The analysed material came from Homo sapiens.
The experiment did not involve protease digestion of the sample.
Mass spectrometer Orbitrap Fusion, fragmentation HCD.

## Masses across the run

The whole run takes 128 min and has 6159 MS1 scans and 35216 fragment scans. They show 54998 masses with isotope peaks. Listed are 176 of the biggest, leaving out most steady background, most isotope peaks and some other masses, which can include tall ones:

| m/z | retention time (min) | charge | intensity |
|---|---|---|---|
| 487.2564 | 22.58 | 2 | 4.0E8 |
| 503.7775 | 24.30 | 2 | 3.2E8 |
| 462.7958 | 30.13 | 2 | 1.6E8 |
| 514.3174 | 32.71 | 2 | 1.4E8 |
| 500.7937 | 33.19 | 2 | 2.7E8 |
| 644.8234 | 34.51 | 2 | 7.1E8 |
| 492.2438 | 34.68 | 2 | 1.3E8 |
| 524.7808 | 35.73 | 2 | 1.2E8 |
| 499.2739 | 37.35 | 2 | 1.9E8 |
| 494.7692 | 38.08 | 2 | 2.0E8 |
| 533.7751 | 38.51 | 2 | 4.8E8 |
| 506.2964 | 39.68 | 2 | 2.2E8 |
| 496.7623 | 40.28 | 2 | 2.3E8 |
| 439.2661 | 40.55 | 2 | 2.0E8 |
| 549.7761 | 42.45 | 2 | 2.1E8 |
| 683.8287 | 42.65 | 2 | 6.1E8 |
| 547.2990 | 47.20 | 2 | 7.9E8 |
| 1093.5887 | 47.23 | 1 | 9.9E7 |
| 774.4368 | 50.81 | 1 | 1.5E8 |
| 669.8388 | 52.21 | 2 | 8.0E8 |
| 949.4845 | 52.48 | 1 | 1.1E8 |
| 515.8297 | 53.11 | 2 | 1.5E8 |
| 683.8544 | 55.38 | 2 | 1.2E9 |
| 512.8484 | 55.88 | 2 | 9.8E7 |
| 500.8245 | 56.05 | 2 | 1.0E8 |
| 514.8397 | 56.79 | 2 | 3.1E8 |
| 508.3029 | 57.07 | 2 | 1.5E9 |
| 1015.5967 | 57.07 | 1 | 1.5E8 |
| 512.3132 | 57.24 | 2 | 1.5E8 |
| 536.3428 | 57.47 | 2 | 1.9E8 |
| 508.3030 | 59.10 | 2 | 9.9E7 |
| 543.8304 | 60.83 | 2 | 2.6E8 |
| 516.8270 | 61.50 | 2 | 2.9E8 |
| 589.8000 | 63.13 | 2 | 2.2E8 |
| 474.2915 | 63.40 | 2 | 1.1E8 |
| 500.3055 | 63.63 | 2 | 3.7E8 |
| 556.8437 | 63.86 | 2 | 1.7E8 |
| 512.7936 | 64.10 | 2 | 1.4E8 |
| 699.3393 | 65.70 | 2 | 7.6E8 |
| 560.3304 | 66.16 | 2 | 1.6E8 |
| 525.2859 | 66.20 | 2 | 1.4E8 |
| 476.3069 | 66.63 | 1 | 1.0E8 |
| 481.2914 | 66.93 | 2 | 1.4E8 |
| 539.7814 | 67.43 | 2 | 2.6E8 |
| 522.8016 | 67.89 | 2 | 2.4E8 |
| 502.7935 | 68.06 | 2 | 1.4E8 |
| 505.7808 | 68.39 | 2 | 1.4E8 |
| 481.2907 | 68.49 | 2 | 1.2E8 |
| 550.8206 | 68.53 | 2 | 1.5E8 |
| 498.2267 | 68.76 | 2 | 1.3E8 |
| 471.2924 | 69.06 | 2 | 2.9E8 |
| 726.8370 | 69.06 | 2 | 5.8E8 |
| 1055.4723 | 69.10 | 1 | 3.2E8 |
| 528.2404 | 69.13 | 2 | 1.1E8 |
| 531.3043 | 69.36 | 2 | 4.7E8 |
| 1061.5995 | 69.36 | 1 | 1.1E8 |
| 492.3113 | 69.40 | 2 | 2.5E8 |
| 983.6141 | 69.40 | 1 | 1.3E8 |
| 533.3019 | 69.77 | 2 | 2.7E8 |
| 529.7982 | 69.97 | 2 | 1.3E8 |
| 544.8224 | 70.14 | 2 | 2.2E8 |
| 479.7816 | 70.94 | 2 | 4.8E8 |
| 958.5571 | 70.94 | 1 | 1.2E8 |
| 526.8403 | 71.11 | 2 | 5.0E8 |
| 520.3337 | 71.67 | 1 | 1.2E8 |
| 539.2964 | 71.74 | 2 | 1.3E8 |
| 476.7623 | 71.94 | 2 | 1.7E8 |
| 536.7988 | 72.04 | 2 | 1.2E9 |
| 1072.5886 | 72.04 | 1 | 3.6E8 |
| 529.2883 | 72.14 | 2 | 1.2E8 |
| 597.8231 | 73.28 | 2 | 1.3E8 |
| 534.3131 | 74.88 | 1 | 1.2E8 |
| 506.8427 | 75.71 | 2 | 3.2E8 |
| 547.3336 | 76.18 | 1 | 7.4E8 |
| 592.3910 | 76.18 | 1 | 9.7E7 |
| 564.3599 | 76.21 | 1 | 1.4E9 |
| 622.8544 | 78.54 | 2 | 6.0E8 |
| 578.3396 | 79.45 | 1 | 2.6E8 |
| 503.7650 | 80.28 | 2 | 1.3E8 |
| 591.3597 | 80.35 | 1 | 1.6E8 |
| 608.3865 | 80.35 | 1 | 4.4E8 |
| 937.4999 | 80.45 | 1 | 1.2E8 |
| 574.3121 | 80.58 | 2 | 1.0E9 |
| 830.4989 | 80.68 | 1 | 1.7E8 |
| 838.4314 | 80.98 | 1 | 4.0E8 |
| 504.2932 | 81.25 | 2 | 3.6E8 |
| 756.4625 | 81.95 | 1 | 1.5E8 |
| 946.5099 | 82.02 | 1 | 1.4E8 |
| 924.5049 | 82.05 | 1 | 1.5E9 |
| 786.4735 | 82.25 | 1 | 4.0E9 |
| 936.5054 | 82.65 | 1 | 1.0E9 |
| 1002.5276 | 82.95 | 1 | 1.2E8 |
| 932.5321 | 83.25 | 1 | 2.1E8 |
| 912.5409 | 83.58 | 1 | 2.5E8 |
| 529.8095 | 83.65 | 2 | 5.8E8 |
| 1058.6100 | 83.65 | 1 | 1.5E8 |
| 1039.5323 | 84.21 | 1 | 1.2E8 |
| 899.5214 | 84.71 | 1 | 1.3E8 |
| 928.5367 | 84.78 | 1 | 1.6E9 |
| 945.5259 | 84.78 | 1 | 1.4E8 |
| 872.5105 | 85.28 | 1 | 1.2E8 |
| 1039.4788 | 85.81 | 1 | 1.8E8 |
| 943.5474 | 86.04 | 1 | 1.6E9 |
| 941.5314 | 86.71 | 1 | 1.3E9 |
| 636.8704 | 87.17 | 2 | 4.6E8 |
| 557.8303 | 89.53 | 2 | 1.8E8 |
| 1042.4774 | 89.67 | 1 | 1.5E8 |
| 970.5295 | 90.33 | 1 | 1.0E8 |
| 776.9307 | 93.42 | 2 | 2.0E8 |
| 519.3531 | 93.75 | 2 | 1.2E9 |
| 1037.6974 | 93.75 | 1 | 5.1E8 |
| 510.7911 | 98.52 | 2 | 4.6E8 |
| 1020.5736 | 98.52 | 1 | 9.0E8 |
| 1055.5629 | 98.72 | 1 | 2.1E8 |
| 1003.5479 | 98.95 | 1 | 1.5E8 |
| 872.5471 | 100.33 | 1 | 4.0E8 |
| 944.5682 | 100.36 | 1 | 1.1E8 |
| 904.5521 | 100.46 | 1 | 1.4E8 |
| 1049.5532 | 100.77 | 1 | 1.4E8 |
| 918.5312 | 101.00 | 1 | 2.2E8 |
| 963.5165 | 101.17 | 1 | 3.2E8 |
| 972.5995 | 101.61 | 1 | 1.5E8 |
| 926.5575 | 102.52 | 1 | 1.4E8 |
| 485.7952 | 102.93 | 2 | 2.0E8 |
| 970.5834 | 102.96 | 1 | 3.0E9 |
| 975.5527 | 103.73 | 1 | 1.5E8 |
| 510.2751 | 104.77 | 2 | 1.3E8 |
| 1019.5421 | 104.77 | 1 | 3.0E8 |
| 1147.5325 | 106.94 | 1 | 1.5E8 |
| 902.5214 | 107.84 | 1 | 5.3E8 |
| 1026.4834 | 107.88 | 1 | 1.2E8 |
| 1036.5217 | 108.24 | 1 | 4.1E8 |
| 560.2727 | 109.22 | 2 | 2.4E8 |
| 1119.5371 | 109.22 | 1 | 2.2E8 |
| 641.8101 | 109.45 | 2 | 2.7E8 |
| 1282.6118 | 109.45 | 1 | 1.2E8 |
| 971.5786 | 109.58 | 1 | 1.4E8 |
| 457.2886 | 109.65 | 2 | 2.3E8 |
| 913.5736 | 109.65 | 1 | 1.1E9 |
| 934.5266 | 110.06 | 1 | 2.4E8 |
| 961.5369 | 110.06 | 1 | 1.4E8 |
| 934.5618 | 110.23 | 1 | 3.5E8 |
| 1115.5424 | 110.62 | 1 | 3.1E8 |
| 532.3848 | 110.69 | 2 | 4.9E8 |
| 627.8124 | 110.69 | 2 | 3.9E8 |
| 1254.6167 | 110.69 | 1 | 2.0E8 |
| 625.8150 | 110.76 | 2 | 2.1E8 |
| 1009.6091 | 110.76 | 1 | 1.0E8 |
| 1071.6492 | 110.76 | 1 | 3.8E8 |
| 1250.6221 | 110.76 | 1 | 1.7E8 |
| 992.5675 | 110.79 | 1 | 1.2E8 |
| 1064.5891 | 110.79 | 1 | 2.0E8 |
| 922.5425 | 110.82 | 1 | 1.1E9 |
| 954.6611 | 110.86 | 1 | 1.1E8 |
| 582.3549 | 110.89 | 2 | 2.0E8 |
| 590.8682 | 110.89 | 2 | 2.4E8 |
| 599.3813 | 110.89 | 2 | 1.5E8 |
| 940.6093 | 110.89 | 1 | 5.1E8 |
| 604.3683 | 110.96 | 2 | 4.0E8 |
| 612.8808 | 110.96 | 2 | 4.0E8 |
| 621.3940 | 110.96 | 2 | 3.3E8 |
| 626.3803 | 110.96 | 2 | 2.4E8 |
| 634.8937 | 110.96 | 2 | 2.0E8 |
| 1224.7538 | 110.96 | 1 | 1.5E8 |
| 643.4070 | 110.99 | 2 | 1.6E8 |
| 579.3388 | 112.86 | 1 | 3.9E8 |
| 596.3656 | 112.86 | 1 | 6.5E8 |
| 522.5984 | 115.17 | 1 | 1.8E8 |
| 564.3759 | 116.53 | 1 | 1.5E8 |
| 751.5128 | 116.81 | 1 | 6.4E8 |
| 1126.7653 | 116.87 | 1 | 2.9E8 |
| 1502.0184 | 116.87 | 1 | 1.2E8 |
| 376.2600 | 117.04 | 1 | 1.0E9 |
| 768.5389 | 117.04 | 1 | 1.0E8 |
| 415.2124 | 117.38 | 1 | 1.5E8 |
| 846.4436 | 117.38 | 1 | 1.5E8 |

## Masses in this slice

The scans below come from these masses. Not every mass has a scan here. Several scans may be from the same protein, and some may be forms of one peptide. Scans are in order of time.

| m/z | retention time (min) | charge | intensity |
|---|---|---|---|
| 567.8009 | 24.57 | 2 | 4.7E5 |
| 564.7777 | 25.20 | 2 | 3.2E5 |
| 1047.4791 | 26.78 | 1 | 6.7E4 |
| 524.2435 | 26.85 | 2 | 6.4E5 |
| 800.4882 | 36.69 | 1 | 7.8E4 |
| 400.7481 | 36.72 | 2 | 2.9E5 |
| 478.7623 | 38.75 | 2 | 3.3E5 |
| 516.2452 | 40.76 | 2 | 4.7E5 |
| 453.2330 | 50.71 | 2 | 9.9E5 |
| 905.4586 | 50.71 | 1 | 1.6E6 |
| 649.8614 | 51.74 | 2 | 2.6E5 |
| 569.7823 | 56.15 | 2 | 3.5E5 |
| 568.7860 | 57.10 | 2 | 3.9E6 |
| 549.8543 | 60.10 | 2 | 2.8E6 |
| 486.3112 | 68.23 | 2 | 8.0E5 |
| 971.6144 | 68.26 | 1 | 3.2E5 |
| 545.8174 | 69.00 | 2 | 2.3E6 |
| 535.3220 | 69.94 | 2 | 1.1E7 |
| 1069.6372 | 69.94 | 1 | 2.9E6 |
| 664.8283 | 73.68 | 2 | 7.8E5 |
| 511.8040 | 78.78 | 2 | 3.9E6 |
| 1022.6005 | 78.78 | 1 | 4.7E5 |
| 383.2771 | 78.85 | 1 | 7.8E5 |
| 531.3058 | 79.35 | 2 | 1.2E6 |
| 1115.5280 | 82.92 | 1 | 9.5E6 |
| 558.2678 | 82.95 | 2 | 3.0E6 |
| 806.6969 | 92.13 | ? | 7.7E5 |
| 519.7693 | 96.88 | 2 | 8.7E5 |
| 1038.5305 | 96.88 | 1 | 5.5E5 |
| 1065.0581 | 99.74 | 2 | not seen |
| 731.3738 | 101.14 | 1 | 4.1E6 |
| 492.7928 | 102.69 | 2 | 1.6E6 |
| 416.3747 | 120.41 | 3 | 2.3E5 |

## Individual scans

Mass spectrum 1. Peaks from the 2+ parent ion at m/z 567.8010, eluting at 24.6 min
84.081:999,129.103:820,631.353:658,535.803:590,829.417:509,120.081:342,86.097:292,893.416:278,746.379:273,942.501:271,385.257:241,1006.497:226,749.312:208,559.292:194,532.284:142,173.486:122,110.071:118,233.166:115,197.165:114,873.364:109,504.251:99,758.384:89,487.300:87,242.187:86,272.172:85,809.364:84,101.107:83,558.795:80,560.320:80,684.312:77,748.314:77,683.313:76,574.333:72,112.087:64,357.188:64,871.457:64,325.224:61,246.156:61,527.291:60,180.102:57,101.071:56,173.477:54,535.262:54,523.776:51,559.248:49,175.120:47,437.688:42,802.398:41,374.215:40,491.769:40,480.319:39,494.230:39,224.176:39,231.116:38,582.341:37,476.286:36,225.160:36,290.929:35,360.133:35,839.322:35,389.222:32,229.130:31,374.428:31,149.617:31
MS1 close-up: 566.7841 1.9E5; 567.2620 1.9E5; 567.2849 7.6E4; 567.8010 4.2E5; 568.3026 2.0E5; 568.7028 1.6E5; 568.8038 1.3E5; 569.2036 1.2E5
Candidate peptides:
1. KLM(ox)DGSLQRA (very high)
Protein: Mitogen-activated protein kinase kinase kinase 4 (MAP3K4, Q9Y6R4)
Ion assignments: [(84.081, "immonium K-NH3"), (86.097, "immonium L/I"), (101.071, "immonium Q"), (101.107, "a1+"), (112.087, "immonium R-NH3"), (224.176, "b2-H2O+"), (225.160, "b2-NH3+"), (229.130, "y2-NH3+"), (242.187, "b2+"), (246.156, "y2+"), (325.224, "b3-CH4SO+"), (357.188, "y3-NH3+"), (374.215, "y3+"), (389.222, "b3+"), (487.300, "y4+"), (504.251, "b4+"), (535.803, "precursor-CH4SO++"), (558.795, "precursor-H2O++"), (559.292, "precursor-NH3++"), (574.333, "y5+"), (631.353, "y6+"), (746.379, "y7+"), (829.417, "y8-CH4SO+"), (893.416, "y8+"), (942.501, "y9-CH4SO+"), (1006.497, "y9+")]

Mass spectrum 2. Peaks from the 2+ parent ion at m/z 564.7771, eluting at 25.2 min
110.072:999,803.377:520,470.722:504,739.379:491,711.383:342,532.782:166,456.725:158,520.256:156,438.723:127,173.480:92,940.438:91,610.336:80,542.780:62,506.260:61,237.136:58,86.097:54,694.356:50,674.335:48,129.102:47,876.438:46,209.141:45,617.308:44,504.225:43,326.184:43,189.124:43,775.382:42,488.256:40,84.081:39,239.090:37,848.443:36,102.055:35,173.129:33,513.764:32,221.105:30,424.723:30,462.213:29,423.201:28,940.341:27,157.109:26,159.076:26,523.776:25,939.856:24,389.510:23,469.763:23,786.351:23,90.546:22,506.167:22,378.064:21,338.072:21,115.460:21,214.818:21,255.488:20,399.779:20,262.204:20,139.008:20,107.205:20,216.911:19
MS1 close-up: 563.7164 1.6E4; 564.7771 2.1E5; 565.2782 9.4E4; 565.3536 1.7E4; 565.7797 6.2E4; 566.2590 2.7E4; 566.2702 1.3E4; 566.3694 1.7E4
Candidate peptides:
1. RM(ox)AEIGEHVA (high)
Protein: Multifunctional protein CAD (CAD, P27708)
Ion assignments: [(86.097, "immonium L/I"), (102.055, "immonium E"), (110.072, "immonium H"), (189.124, "y2+"), (209.141, "internal HV-CO"), (237.136, "internal HV"), (326.184, "y3+"), (423.201, "internal GEHV"), (462.213, "b8-NH3++"), (470.722, "b8++"), (504.225, "b4+"), (520.256, "b9++"), (532.782, "precursor-CH4SO++"), (610.336, "b6-CH4SO+"), (617.308, "b5+"), (674.335, "b6+"), (739.379, "b7-CH4SO+"), (775.382, "a7+"), (786.351, "b7-NH3+"), (803.377, "b7+"), (876.438, "b8-CH4SO+"), (940.438, "b8+")]

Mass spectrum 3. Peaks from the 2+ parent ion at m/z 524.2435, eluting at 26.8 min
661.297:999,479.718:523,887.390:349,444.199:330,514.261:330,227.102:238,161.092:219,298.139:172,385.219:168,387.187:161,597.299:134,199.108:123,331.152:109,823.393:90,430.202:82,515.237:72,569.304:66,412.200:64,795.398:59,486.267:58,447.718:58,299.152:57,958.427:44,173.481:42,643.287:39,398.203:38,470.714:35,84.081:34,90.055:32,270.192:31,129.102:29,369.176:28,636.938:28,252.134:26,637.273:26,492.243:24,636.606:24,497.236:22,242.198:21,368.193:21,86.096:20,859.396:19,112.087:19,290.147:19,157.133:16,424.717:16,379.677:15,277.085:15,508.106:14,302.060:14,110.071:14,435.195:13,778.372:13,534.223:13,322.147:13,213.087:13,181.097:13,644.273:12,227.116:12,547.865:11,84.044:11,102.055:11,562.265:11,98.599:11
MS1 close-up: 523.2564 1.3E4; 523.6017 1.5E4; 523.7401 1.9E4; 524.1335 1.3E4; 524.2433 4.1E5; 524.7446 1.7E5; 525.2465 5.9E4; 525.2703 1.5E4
Candidate peptides:
1. RIDEM(ox)PEAA (very high)
Protein: Hepatoma-derived growth factor (HDGF, P51858)
Ion assignments: [(84.044, "immonium E-H2O"), (86.096, "immonium L/I"), (90.055, "y1+"), (102.055, "immonium E"), (112.087, "immonium R-NH3"), (161.092, "y2+"), (199.108, "internal PE-CO"), (227.102, "internal PE"), (242.198, "a2+"), (270.192, "b2+"), (277.085, "internal EM(ox)"), (298.139, "internal PEA"), (322.147, "b5-H2O++"), (331.152, "b5++"), (368.193, "b3-NH3+"), (369.176, "y4-H2O+"), (379.677, "b6++"), (385.219, "b3+"), (387.187, "y4+"), (435.195, "b7-H2O++"), (444.199, "b7++"), (470.714, "b8-H2O++"), (479.718, "b8++"), (486.267, "a4+"), (492.243, "precursor-CH4SO++"), (497.236, "b4-NH3+"), (514.261, "b4+"), (515.237, "precursor-H2O++"), (534.223, "y5+"), (597.299, "b5-CH4SO+"), (643.287, "b5-H2O+"), (644.273, "b5-NH3+"), (661.297, "b5+"), (823.393, "b7-CH4SO+"), (859.396, "a7+"), (887.390, "b7+"), (958.427, "b8+")]

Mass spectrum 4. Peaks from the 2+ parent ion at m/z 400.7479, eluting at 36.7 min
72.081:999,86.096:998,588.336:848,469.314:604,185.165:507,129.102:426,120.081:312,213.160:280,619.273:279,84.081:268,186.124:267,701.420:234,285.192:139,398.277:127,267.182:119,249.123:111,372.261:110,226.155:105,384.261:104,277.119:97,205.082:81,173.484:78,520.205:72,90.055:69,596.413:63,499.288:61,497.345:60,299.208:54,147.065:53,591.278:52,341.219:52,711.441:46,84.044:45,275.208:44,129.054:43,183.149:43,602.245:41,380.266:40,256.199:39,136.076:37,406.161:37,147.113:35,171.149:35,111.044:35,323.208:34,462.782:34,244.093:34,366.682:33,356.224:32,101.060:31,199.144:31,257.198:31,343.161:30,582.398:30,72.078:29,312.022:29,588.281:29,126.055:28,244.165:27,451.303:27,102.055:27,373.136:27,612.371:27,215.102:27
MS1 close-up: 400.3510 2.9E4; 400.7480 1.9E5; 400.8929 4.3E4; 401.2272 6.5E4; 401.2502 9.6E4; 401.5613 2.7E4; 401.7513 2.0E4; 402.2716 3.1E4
Candidate peptides:
1. VLGKVVDA (very high)
Protein: Kinesin-like protein KIF22 (KIF22, Q14807)
Ion assignments: [(72.081, "immonium V"), (84.081, "immonium K-NH3"), (86.096, "immonium L/I"), (90.055, "y1+"), (171.149, "internal VV-CO"), (185.165, "a2+"), (186.124, "internal GK"), (199.144, "internal VV"), (205.082, "y2+"), (213.160, "b2+"), (215.102, "internal VD"), (285.192, "internal GKV"), (299.208, "internal LGK"), (356.224, "b7++"), (380.266, "b4-H2O+"), (384.261, "internal GKVV"), (398.277, "b4+"), (497.345, "b5+"), (588.336, "y6+"), (596.413, "b6+"), (701.420, "y7+"), (711.441, "b7+")]

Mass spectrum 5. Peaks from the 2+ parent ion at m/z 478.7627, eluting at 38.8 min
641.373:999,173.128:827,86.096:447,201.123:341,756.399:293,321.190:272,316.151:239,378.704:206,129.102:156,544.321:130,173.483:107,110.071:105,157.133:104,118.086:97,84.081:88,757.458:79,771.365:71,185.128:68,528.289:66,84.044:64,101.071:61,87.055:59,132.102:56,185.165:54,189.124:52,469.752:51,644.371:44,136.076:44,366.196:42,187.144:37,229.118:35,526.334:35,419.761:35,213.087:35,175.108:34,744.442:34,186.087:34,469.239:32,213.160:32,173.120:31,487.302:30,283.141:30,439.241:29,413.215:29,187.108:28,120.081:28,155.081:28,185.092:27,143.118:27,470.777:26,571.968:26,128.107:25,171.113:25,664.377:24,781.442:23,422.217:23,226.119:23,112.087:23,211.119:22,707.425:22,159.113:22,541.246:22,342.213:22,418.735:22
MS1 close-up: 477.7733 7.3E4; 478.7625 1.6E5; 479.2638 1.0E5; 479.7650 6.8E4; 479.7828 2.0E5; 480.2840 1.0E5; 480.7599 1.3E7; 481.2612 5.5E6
Candidate peptides:
1. SLDPGQRAL (very high)
Protein: Zinc finger protein 610 (ZNF610, Q8N9Z0)
Ion assignments: [(84.044, "immonium Q-NH3"), (86.096, "immonium L/I"), (101.071, "immonium Q"), (112.087, "immonium R-NH3"), (132.102, "y1+"), (155.081, "internal PG"), (173.128, "a2+"), (185.092, "internal DP-CO"), (185.128, "y2-H2O+"), (186.087, "internal GQ"), (201.123, "b2+"), (213.087, "internal DP"), (229.118, "internal LD"), (283.141, "internal PGQ"), (316.151, "b3+"), (321.190, "y6++"), (342.213, "y3-NH3+"), (378.704, "y7++"), (413.215, "b8++"), (439.241, "internal PGQR"), (469.752, "precursor-H2O++"), (487.302, "y4+"), (544.321, "y5+"), (641.373, "y6+"), (756.399, "y7+")]

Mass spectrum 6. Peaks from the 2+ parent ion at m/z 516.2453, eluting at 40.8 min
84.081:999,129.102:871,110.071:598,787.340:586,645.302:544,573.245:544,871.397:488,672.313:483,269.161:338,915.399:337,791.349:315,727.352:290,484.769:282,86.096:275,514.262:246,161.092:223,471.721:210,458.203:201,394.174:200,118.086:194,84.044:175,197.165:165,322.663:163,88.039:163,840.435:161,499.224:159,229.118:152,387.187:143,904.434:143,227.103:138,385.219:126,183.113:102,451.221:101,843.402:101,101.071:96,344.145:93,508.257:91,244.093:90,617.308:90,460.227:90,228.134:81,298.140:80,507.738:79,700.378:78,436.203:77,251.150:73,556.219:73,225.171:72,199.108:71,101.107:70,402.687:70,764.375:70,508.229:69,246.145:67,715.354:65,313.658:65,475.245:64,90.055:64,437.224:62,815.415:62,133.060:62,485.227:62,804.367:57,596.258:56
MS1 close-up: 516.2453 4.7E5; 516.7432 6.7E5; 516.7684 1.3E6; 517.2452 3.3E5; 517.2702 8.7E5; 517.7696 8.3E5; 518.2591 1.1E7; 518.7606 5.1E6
Relative to scan 3, the neutral mass is about 16.00 Da lighter. Shared peaks include that scan's b3+, b4+, y1+, y2+ and y4+. Shifted by that mass, divided by the ion's charge: that scan's b5+ to 645.302, b7+ to 871.397, b7++ to 436.203, b8++ to 471.721.
Candidate peptides:
1. RIDEMPEAA (very high)
Protein: Hepatoma-derived growth factor (HDGF, P51858)
Ion assignments: [(84.044, "immonium E-H2O"), (86.096, "immonium L/I"), (88.039, "immonium D"), (90.055, "y1+"), (161.092, "y2+"), (385.219, "b3+"), (387.187, "y4+"), (436.203, "b7++"), (471.721, "b8++"), (514.262, "b4+"), (617.308, "a5+"), (645.302, "b5+"), (843.402, "a7+"), (871.397, "b7+")]

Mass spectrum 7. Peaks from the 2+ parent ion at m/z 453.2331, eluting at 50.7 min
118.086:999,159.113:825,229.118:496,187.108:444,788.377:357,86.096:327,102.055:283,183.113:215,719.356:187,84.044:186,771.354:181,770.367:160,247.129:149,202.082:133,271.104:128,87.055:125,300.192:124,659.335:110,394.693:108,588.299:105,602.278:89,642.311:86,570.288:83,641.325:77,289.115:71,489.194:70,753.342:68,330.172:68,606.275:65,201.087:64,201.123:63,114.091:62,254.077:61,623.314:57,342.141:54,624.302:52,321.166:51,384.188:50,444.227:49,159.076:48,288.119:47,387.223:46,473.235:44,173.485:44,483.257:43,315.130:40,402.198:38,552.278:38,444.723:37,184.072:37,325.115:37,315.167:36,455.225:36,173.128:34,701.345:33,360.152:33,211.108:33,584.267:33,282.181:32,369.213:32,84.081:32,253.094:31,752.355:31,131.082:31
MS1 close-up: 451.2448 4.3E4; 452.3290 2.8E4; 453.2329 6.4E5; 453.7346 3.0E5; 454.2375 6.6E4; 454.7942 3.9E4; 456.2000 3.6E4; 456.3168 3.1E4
Candidate peptides:
1. SVLSNSAEV (very high)
Protein: Phospholipase A and acyltransferase 4 (PLAAT4, Q9UL19)
Ion assignments: [(84.044, "immonium E-H2O"), (86.096, "immonium L/I"), (87.055, "immonium N"), (102.055, "immonium E"), (118.086, "y1+"), (131.082, "internal SA-CO"), (159.076, "internal SA"), (159.113, "a2+"), (173.128, "internal LS-CO"), (183.113, "internal LS-H2O"), (184.072, "internal SN-H2O"), (187.108, "b2+"), (201.087, "internal AE"), (201.123, "internal LS"), (202.082, "internal SN"), (229.118, "y2-H2O+"), (247.129, "y2+"), (271.104, "internal SNS-H2O"), (282.181, "b3-H2O+"), (288.119, "internal SAE"), (289.115, "internal SNS"), (300.192, "b3+"), (315.167, "internal LSN"), (360.152, "internal SNSA"), (369.213, "b4-H2O+"), (387.223, "b4+"), (402.198, "internal LSNS"), (444.227, "precursor-H2O++"), (444.723, "precursor-NH3++"), (483.257, "b5-H2O+"), (570.288, "b6-H2O+"), (588.299, "b6+"), (606.275, "y6+"), (641.325, "b7-H2O+"), (642.311, "b7-NH3+"), (659.335, "b7+"), (701.345, "y7-H2O+"), (719.356, "y7+"), (770.367, "b8-H2O+"), (771.354, "b8-NH3+"), (788.377, "b8+")]

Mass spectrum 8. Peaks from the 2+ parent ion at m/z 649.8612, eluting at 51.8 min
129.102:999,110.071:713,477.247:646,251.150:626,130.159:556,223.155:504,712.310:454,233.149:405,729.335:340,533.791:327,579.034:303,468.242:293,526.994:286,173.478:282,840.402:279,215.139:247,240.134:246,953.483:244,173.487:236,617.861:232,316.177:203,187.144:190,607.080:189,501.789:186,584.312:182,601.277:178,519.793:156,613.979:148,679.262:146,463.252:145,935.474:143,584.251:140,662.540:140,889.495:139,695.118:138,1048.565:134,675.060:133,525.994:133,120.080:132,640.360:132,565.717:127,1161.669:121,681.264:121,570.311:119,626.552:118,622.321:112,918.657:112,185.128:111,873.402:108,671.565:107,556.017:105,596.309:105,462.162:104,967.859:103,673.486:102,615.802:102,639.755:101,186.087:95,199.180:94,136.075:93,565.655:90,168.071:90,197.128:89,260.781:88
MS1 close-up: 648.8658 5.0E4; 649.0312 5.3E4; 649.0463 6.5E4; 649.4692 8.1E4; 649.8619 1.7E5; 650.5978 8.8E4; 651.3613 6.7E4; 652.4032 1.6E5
Candidate peptides:
1. HLM(ox)EGQKIITL (very high)
Protein: Transcriptional regulator Kaiso (ZBTB33, Q86T24)
Ion assignments: [(110.071, "immonium H"), (215.139, "y2-H2O+"), (223.155, "a2+"), (233.149, "y2+"), (251.150, "b2+"), (462.162, "internal M(ox)EGQ"), (468.242, "b8-H2O++"), (477.247, "b8++"), (533.791, "b9++"), (584.251, "b5+"), (584.312, "b10++"), (617.861, "precursor-CH4SO++"), (712.310, "b6+"), (840.402, "b7+"), (935.474, "b8-H2O+"), (953.483, "b8+"), (1048.565, "y9+"), (1161.669, "y10+")]

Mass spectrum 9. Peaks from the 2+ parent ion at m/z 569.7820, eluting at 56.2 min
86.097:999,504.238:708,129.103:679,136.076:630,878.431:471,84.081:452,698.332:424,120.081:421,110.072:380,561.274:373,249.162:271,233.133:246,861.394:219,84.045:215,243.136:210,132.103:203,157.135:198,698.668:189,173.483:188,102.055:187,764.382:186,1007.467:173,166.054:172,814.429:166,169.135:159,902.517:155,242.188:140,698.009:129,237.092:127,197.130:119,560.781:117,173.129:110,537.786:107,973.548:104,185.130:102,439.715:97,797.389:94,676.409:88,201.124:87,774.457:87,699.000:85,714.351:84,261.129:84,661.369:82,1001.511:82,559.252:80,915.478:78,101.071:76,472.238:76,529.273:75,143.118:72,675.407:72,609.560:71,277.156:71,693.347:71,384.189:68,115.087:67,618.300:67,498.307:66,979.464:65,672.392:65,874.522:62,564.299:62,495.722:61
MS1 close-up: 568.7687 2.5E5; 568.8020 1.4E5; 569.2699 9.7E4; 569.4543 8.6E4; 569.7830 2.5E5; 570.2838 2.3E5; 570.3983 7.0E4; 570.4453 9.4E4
Candidate peptides:
1. M(ox)LFREANEL (very high)
Protein: Spectrin alpha chain, non-erythrocytic 1 (SPTAN1, Q13813)
Ion assignments: [(84.045, "immonium E-H2O"), (86.097, "immonium L/I"), (102.055, "immonium E"), (120.081, "immonium F"), (132.103, "y1+"), (197.130, "b2-CH4SO+"), (233.133, "a2+"), (243.136, "y2-H2O+"), (261.129, "b2+"), (439.715, "b7++"), (495.722, "b8-NH3++"), (504.238, "b8++"), (537.786, "precursor-CH4SO++"), (560.781, "precursor-H2O++"), (561.274, "precursor-NH3++"), (564.299, "b4+"), (693.347, "b5+"), (714.351, "y6-NH3+"), (764.382, "b6+"), (814.429, "b7-CH4SO+"), (861.394, "b7-NH3+"), (878.431, "b7+"), (1007.467, "b8+")]

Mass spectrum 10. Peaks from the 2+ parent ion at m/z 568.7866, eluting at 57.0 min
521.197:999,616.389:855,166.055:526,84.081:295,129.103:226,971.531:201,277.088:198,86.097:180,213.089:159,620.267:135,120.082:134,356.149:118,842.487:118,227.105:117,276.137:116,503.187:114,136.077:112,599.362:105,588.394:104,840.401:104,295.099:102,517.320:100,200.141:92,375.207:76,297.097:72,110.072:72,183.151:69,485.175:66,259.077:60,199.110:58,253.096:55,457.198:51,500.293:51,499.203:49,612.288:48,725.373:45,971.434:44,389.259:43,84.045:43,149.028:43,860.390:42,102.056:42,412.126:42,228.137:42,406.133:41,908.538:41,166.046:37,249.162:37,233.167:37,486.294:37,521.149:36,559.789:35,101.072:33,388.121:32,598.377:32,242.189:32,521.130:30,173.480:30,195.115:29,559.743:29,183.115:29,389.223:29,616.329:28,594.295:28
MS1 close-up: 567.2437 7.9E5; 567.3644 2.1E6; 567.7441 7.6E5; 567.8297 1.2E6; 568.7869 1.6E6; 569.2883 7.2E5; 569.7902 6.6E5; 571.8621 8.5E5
Candidate peptides:
1. KLFQVPEEM(ox) (very high)
Protein: Rho GTPase-activating protein 7 (DLC1, Q96QB1)
Ion assignments: [(84.045, "immonium E-H2O"), (84.081, "immonium K-NH3"), (86.097, "immonium L/I"), (101.072, "immonium Q"), (102.056, "immonium E"), (120.082, "immonium F"), (166.055, "y1+"), (199.110, "internal PE-CO"), (200.141, "internal QV-CO"), (227.105, "internal PE"), (228.137, "internal QV"), (242.189, "b2+"), (276.137, "internal FQ"), (277.088, "y2-H2O+"), (295.099, "y2+"), (356.149, "internal PEE"), (375.207, "internal FQV"), (389.223, "internal LFQ"), (389.259, "b3+"), (406.133, "y3-H2O+"), (457.198, "y4-CH4SO+"), (500.293, "b4-NH3+"), (503.187, "y4-H2O+"), (517.320, "b4+"), (521.197, "y4+"), (559.789, "precursor-H2O++"), (588.394, "a5+"), (598.377, "b5-H2O+"), (599.362, "b5-NH3+"), (616.389, "b5+"), (620.267, "y5+"), (842.487, "b7+"), (971.531, "b8+")]

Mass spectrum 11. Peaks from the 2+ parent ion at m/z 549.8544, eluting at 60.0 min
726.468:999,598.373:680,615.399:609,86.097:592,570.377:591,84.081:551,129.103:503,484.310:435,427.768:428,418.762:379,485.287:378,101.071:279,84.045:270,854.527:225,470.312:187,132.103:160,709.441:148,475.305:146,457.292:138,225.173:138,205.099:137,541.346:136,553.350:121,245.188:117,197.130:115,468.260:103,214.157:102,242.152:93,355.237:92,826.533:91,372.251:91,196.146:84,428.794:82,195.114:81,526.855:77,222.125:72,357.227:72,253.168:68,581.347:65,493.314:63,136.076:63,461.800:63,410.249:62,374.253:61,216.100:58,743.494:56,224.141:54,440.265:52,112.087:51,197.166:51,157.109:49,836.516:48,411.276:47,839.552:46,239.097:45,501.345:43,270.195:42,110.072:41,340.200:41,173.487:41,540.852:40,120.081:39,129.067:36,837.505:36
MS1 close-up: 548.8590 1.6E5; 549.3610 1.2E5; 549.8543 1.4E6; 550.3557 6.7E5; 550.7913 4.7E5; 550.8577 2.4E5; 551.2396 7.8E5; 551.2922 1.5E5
Candidate peptides:
1. RLSQLKQLL (very high)
Protein: Coiled-coil domain-containing protein 124 (CCDC124, Q96CT7)
Ion assignments: [(84.045, "immonium Q-NH3"), (84.081, "immonium K-NH3"), (86.097, "immonium L/I"), (101.071, "immonium Q"), (112.087, "immonium R-NH3"), (132.103, "y1+"), (214.157, "internal QL-CO"), (216.100, "internal SQ"), (242.152, "internal QL"), (245.188, "y2+"), (253.168, "b2-NH3+"), (270.195, "b2+"), (340.200, "b3-NH3+"), (355.237, "y3-H2O+"), (357.227, "b3+"), (418.762, "b7-H2O++"), (427.768, "b7++"), (457.292, "a4+"), (468.260, "b4-NH3+"), (475.305, "b8-H2O++"), (484.310, "b8++"), (485.287, "b4+"), (501.345, "y4+"), (540.852, "precursor-H2O++"), (541.346, "precursor-NH3++"), (570.377, "a5+"), (581.347, "b5-NH3+"), (598.373, "b5+"), (709.441, "b6-NH3+"), (726.468, "b6+"), (826.533, "a7+"), (836.516, "b7-H2O+"), (837.505, "b7-NH3+"), (854.527, "b7+")]

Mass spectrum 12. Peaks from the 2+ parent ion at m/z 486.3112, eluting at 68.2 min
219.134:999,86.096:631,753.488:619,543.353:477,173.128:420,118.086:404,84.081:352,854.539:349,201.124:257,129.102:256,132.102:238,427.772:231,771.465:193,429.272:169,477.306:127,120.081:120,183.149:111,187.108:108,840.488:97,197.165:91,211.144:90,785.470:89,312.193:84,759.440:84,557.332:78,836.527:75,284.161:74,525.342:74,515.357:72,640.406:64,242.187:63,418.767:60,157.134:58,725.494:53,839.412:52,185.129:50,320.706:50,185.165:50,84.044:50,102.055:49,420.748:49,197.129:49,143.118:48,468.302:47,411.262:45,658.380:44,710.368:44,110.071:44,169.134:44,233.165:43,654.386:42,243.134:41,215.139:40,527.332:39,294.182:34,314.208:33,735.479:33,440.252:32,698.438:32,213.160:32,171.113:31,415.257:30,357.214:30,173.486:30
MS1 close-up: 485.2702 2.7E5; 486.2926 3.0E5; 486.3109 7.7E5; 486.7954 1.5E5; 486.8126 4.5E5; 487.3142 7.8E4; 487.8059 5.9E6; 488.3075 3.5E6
Candidate peptides:
1. KLSTLPITV (very high)
Protein: Elongin-A (ELOA, Q14241)
Ion assignments: [(84.081, "immonium K-NH3"), (86.096, "immonium L/I"), (118.086, "y1+"), (183.149, "internal LP-CO"), (197.129, "internal TL-H2O"), (201.124, "y2-H2O+"), (211.144, "internal LP"), (215.139, "internal TL"), (219.134, "y2+"), (242.187, "b2+"), (312.193, "b3-NH3+"), (314.208, "y3-H2O+"), (320.706, "b6++"), (411.262, "y4-H2O+"), (415.257, "internal LSTL"), (418.767, "b8-H2O++"), (427.772, "b8++"), (429.272, "y4+"), (477.306, "precursor-H2O++"), (515.357, "a5+"), (525.342, "b5-H2O+"), (543.353, "b5+"), (640.406, "b6+"), (725.494, "a7+"), (735.479, "b7-H2O+"), (753.488, "b7+"), (836.527, "b8-H2O+"), (854.539, "b8+")]

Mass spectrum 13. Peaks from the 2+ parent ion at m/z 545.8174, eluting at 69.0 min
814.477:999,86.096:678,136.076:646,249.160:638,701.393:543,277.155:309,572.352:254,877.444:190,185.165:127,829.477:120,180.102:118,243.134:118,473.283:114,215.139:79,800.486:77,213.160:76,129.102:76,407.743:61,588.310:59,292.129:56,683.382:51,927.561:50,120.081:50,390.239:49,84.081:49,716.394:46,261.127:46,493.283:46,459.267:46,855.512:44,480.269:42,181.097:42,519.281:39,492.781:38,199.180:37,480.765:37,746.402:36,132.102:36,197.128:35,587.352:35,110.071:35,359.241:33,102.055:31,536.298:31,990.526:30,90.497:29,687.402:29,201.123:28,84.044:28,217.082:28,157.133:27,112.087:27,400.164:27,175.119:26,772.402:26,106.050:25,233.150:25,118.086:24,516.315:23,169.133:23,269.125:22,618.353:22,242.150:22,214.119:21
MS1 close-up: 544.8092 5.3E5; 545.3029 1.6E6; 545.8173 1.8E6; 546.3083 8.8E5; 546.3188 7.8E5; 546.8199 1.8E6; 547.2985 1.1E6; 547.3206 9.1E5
Candidate peptides:
1. YIIEVNARL (very high)
Protein: Multifunctional protein CAD (CAD, P27708)
Ion assignments: [(84.044, "immonium E-H2O"), (86.096, "immonium L/I"), (102.055, "immonium E"), (112.087, "immonium R-NH3"), (132.102, "y1+"), (136.076, "immonium Y"), (214.119, "internal VN"), (215.139, "internal IE-CO"), (243.134, "internal IE"), (249.160, "a2+"), (277.155, "b2+"), (359.241, "y3+"), (390.239, "b3+"), (407.743, "y7++"), (473.283, "y4+"), (480.269, "b8++"), (519.281, "b4+"), (572.352, "y5+"), (618.353, "b5+"), (683.382, "y6-H2O+"), (701.393, "y6+"), (814.477, "y7+"), (927.561, "y8+")]
Likely also present: IM(ox)LEALERV, 2+, precursor 545.30. Ions: y1+ 118.086, b2+ 261.127, y4+ 516.315, y5+ 587.352, y6+ 716.394, y7+ 829.477

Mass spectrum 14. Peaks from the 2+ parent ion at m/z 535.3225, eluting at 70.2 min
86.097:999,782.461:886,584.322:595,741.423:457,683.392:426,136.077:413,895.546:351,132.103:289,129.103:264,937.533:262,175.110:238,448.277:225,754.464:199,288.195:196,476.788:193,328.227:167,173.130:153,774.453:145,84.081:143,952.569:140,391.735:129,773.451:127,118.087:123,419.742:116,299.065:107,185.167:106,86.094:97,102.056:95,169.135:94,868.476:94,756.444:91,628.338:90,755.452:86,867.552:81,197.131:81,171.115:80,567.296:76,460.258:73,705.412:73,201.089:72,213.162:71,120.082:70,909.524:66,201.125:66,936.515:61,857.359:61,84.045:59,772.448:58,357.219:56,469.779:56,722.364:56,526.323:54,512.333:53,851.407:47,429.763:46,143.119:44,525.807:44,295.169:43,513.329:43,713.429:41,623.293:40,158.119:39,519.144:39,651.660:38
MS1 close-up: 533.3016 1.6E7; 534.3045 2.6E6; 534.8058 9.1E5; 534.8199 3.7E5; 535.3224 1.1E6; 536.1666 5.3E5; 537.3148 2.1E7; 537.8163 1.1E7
Candidate peptides:
1. RLAGADVVLGV (very high)
Protein: Multifunctional protein CAD (CAD, P27708)
Ion assignments: [(86.097, "immonium L/I"), (118.087, "y1+"), (143.119, "internal LG-CO"), (171.115, "internal LG"), (175.110, "y2+"), (185.167, "internal VL-CO"), (213.162, "internal VL"), (288.195, "y3+"), (391.735, "b8++"), (448.277, "b9++"), (476.788, "b10++"), (526.323, "precursor-H2O++"), (567.296, "b6-NH3+"), (584.322, "b6+"), (683.392, "b7+"), (754.464, "a8+"), (782.461, "b8+"), (867.552, "a9+"), (895.546, "b9+"), (952.569, "b10+")]

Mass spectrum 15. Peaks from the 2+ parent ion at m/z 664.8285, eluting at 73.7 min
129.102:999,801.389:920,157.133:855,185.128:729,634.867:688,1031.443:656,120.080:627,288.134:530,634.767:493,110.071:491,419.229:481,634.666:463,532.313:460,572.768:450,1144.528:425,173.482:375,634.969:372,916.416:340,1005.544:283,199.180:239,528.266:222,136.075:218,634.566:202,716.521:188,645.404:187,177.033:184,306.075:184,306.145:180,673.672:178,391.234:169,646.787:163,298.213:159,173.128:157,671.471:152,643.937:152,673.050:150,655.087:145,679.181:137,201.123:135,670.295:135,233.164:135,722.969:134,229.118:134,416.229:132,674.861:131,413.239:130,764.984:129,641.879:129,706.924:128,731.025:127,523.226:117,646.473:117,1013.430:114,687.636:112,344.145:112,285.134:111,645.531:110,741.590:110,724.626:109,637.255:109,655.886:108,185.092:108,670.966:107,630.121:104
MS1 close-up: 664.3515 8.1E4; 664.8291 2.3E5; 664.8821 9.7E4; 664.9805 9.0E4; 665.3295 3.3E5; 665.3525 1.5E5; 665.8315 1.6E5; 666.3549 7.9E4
Candidate peptides:
1. ALLDDPSNSHFI (high)
Protein: ETS translocation variant 1 (ETV1, P50549)
Ion assignments: [(110.071, "immonium H"), (120.080, "immonium F"), (157.133, "a2+"), (185.128, "b2+"), (298.213, "b3+"), (344.145, "internal LDD"), (413.239, "b4+"), (416.229, "y3+"), (523.226, "internal PSNSH"), (528.266, "b5+"), (572.768, "y10++"), (670.295, "internal PSNSHF"), (801.389, "y7+"), (916.416, "y8+"), (1013.430, "y9-H2O+"), (1031.443, "y9+"), (1144.528, "y10+")]

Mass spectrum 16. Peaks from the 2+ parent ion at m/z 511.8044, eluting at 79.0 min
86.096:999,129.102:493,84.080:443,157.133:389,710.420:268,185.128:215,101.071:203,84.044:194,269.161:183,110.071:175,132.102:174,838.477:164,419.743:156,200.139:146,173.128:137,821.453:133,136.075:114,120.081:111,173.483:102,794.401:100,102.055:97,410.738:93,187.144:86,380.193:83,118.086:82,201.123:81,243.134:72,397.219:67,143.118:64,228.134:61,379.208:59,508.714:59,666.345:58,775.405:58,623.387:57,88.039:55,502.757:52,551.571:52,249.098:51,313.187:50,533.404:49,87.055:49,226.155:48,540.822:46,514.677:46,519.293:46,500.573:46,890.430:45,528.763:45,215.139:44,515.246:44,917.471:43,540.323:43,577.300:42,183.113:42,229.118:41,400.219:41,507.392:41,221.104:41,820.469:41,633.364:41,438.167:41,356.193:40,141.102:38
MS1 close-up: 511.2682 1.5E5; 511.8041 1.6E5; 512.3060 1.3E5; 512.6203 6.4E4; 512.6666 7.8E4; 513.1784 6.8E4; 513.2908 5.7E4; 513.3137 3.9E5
Candidate peptides:
1. ALQSLLQHL (very high)
Protein: Melanoma antigen preferentially expressed in tumors (PRAME, P78395)
Ion assignments: [(84.044, "immonium Q-NH3"), (86.096, "immonium L/I"), (101.071, "immonium Q"), (110.071, "immonium H"), (132.102, "y1+"), (157.133, "a2+"), (173.128, "internal SL-CO"), (183.113, "internal SL-H2O"), (185.128, "b2+"), (201.123, "internal SL"), (269.161, "y2+"), (313.187, "b3+"), (379.208, "y3-H2O+"), (380.193, "y3-NH3+"), (397.219, "y3+"), (400.219, "b4+"), (410.738, "y7-H2O++"), (419.743, "y7++"), (623.387, "y5+"), (710.420, "y6+"), (820.469, "y7-H2O+"), (821.453, "y7-NH3+"), (838.477, "y7+")]

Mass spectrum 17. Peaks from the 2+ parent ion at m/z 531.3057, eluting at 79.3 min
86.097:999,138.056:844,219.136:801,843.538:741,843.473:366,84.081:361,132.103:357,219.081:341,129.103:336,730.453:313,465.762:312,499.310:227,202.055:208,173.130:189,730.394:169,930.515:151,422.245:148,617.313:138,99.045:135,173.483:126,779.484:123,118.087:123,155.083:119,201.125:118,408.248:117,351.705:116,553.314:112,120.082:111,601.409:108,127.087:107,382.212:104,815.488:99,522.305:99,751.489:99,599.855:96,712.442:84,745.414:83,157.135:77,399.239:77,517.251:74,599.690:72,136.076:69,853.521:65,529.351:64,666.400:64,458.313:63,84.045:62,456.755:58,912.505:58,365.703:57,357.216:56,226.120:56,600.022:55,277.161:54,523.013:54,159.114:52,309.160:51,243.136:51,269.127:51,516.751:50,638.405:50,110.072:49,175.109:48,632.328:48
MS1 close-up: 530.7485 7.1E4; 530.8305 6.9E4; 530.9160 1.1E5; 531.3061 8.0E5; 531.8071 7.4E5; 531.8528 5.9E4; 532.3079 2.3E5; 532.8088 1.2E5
Candidate peptides:
1. AM(ox)LERLLSL (very high)
Protein: Kinesin-like protein KIF22 (KIF22, Q14807)
Ion assignments: [(84.045, "immonium E-H2O"), (86.097, "immonium L/I"), (132.103, "y1+"), (155.083, "b2-CH4SO+"), (201.125, "y2-H2O+"), (219.081, "b2+"), (219.136, "y2+"), (243.136, "internal LE"), (309.160, "b5++"), (357.216, "y6-NH3++"), (365.703, "b6++"), (399.239, "internal LER"), (422.245, "b7++"), (456.755, "b8-H2O++"), (465.762, "b8++"), (499.310, "precursor-CH4SO++"), (522.305, "precursor-H2O++"), (553.314, "b5-CH4SO+"), (601.409, "y5+"), (617.313, "b5+"), (666.400, "b6-CH4SO+"), (712.442, "y6-H2O+"), (730.394, "b6+"), (730.453, "y6+"), (779.484, "b7-CH4SO+"), (843.538, "y7+"), (912.505, "b8-H2O+"), (930.515, "b8+")]

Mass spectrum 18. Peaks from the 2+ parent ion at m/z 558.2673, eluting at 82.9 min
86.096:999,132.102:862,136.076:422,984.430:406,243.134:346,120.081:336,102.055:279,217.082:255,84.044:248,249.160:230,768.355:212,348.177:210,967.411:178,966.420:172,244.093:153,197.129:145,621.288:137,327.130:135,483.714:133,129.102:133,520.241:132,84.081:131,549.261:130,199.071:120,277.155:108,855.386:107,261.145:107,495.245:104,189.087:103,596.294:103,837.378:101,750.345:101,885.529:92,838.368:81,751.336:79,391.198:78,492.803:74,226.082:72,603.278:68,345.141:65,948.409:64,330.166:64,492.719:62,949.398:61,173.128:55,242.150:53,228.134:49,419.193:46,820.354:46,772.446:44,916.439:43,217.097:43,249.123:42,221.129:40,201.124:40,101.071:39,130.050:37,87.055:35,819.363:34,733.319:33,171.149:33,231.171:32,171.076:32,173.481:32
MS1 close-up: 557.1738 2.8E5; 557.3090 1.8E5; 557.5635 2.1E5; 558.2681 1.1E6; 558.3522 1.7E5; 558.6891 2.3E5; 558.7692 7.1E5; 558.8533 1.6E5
Candidate peptides:
1. YLNETFSEL (very high)
Protein: Multifunctional protein CAD (CAD, P27708)
Ion assignments: [(84.044, "immonium E-H2O"), (86.096, "immonium L/I"), (87.055, "immonium N"), (102.055, "immonium E"), (120.081, "immonium F"), (132.102, "y1+"), (136.076, "immonium Y"), (189.087, "internal SE-CO"), (199.071, "internal SE-H2O"), (217.082, "internal SE"), (221.129, "internal TF-CO"), (226.082, "internal NE-H2O"), (228.134, "internal LN"), (243.134, "y2-H2O+"), (244.093, "internal NE"), (249.123, "internal TF"), (249.160, "a2+"), (261.145, "y2+"), (277.155, "b2+"), (327.130, "internal NET-H2O"), (330.166, "y3-H2O+"), (345.141, "internal NET"), (348.177, "y3+"), (391.198, "b3+"), (495.245, "y4+"), (520.241, "b4+"), (549.261, "precursor-H2O++"), (596.294, "y5+"), (603.278, "b5-H2O+"), (621.288, "b5+"), (750.345, "b6-H2O+"), (751.336, "b6-NH3+"), (768.355, "b6+"), (837.378, "b7-H2O+"), (838.368, "b7-NH3+"), (855.386, "b7+"), (966.420, "b8-H2O+"), (967.411, "b8-NH3+"), (984.430, "b8+")]

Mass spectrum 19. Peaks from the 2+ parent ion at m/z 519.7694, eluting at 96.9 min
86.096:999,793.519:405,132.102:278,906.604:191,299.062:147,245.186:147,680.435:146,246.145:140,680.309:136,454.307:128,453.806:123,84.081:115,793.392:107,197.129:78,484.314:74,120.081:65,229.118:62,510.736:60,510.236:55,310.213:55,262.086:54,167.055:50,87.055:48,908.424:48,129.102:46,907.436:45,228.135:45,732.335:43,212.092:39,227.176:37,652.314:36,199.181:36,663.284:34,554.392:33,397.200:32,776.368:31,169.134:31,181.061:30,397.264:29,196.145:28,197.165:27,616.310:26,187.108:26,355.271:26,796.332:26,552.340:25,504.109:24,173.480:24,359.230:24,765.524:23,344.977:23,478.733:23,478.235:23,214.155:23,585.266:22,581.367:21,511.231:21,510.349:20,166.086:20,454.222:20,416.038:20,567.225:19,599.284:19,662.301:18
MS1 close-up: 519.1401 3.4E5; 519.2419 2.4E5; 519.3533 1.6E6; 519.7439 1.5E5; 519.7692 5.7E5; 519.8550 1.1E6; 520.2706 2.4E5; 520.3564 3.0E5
Candidate peptides:
1. NM(ox)FTGLINL (very high)
Protein: Toll-like receptor 3 (TLR3, O15455)
Ion assignments: [(86.096, "immonium L/I"), (87.055, "a1+"), (120.081, "immonium F"), (132.102, "y1+"), (199.181, "internal LI-CO"), (227.176, "internal LI"), (228.135, "y2-H2O+"), (229.118, "y2-NH3+"), (246.145, "y2+"), (262.086, "b2+"), (359.230, "y3+"), (567.225, "b5+"), (616.310, "b6-CH4SO+"), (652.314, "a6+"), (662.301, "b6-H2O+"), (663.284, "b6-NH3+"), (680.309, "b6+"), (776.368, "b7-NH3+"), (793.392, "b7+"), (907.436, "b8+")]
Likely also present: KLLEPVLLL, 2+, precursor 519.35. Ions: y2+ 245.186, b3+ 355.271, b4+ 484.314, y5+ 554.392, b5+ 581.367, b6+ 680.435, b7+ 793.519, b8+ 906.604

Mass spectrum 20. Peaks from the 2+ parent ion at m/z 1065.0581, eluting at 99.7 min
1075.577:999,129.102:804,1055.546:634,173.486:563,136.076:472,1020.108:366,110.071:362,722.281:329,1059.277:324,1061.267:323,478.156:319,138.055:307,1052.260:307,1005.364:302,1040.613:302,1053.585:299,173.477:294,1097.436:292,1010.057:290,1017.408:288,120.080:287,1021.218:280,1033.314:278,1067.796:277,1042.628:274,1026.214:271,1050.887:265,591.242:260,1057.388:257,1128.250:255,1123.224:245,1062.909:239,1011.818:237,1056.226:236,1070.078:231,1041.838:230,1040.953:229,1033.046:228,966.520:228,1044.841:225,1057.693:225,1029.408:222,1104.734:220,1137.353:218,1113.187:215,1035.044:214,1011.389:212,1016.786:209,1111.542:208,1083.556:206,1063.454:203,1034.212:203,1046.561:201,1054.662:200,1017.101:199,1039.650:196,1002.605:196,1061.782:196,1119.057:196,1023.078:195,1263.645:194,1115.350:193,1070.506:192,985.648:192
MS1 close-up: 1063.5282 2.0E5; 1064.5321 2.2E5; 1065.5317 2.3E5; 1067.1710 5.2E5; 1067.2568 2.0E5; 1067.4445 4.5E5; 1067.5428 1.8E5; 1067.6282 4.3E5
Candidate peptides: unidentified

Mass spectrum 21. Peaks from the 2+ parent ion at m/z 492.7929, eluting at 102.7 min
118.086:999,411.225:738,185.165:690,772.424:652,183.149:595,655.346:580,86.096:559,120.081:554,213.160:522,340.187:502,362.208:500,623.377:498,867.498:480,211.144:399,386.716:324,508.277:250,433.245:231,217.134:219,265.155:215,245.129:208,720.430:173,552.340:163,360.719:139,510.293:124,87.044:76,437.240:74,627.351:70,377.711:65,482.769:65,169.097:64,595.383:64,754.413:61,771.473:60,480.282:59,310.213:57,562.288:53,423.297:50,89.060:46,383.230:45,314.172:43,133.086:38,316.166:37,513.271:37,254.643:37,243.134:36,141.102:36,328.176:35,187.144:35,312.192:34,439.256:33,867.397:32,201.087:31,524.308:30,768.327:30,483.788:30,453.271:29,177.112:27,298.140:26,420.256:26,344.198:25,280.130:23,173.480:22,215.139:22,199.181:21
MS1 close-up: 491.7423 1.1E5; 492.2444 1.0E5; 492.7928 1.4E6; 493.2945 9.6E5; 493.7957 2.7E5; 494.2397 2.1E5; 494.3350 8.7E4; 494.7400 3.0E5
Candidate peptides:
1. PLELVCLVV (moderate)
Protein: Immunoglobulin superfamily member 2 (CD101, Q93033), if the peptide is right
Ion assignments: [(86.096, "immonium L/I"), (118.086, "y1+"), (183.149, "a2+"), (211.144, "b2+"), (312.192, "a3+"), (340.187, "b3+"), (433.245, "y4+"), (453.271, "b4+"), (483.788, "precursor-H2O++"), (552.340, "b5+"), (627.351, "a6+"), (655.346, "b6+"), (867.498, "b8+")]

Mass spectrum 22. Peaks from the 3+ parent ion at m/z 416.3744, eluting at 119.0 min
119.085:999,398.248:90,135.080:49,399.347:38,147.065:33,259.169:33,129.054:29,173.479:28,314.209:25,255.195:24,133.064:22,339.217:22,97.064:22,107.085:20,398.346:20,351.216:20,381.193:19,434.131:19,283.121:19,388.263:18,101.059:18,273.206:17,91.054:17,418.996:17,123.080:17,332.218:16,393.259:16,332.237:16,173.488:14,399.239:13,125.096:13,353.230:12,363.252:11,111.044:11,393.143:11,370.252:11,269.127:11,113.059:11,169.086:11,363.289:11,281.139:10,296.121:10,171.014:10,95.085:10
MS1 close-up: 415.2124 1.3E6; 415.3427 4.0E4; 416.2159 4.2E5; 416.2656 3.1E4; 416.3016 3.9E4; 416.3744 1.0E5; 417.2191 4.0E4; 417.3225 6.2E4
Candidate peptides: unknown

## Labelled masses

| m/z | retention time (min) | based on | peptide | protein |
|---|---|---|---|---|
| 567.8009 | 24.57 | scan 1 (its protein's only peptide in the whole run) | KLM(ox)DGSLQRA | MAP3K4 (rests on one peptide) |
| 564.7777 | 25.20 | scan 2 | RM(ox)AEIGEHVA | CAD |
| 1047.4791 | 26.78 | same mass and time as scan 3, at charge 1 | RIDEM(ox)PEAA | HDGF |
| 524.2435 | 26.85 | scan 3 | RIDEM(ox)PEAA | HDGF |
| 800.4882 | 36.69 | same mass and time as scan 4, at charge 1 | VLGKVVDA | KIF22 |
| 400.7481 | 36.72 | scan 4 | VLGKVVDA | KIF22 |
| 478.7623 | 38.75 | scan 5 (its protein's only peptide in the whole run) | SLDPGQRAL | ZNF610 (rests on one peptide) |
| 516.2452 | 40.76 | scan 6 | RIDEMPEAA | HDGF |
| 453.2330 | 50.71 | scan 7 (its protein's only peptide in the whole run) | SVLSNSAEV | PLAAT4 (rests on one peptide) |
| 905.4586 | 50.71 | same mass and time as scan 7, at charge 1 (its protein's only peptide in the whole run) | SVLSNSAEV | PLAAT4 (rests on one peptide) |
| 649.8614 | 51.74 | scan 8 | HLM(ox)EGQKIITL | ZBTB33 |
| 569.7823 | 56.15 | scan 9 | M(ox)LFREANEL | SPTAN1 |
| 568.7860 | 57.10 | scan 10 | KLFQVPEEM(ox) | DLC1 |
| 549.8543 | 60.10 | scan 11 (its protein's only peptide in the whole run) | RLSQLKQLL | CCDC124 (rests on one peptide) |
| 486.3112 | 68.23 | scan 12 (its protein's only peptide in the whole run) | KLSTLPITV | ELOA (rests on one peptide) |
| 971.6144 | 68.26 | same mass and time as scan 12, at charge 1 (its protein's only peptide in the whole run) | KLSTLPITV | ELOA (rests on one peptide) |
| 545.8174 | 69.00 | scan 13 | YIIEVNARL | CAD |
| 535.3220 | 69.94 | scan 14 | RLAGADVVLGV | CAD |
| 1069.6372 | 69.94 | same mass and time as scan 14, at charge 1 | RLAGADVVLGV | CAD |
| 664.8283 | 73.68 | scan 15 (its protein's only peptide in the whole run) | ALLDDPSNSHFI | ETV1 (rests on one peptide) |
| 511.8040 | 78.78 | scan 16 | ALQSLLQHL | PRAME |
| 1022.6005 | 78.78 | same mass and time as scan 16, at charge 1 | ALQSLLQHL | PRAME |
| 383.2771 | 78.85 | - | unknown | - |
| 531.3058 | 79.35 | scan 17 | AM(ox)LERLLSL | KIF22 |
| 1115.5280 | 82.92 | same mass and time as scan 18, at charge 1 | YLNETFSEL | CAD |
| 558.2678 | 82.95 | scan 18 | YLNETFSEL | CAD |
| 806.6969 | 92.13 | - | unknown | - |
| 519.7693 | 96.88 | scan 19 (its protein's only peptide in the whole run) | NM(ox)FTGLINL | TLR3 (rests on one peptide) |
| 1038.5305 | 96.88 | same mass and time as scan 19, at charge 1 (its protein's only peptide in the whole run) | NM(ox)FTGLINL | TLR3 (rests on one peptide) |
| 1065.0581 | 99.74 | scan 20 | unknown | - |
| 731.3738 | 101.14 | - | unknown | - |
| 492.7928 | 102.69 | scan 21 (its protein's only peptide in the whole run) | PLELVCLVV (uncertain) | CD101, if the peptide is right (rests on one peptide) |
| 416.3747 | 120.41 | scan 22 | unknown | - |

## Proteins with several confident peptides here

- Scans 2, 13, 14 and 18: 4 peptides of Multifunctional protein CAD (CAD, P27708). These scans cover residues 521-530, 679-687, 1270-1280 and 1558-1566 of its 2225 residues.
- Scans 4 and 17: 2 peptides of Kinesin-like protein KIF22 (KIF22, Q14807). These scans cover residues 303-310 and 438-446 of its 665 residues.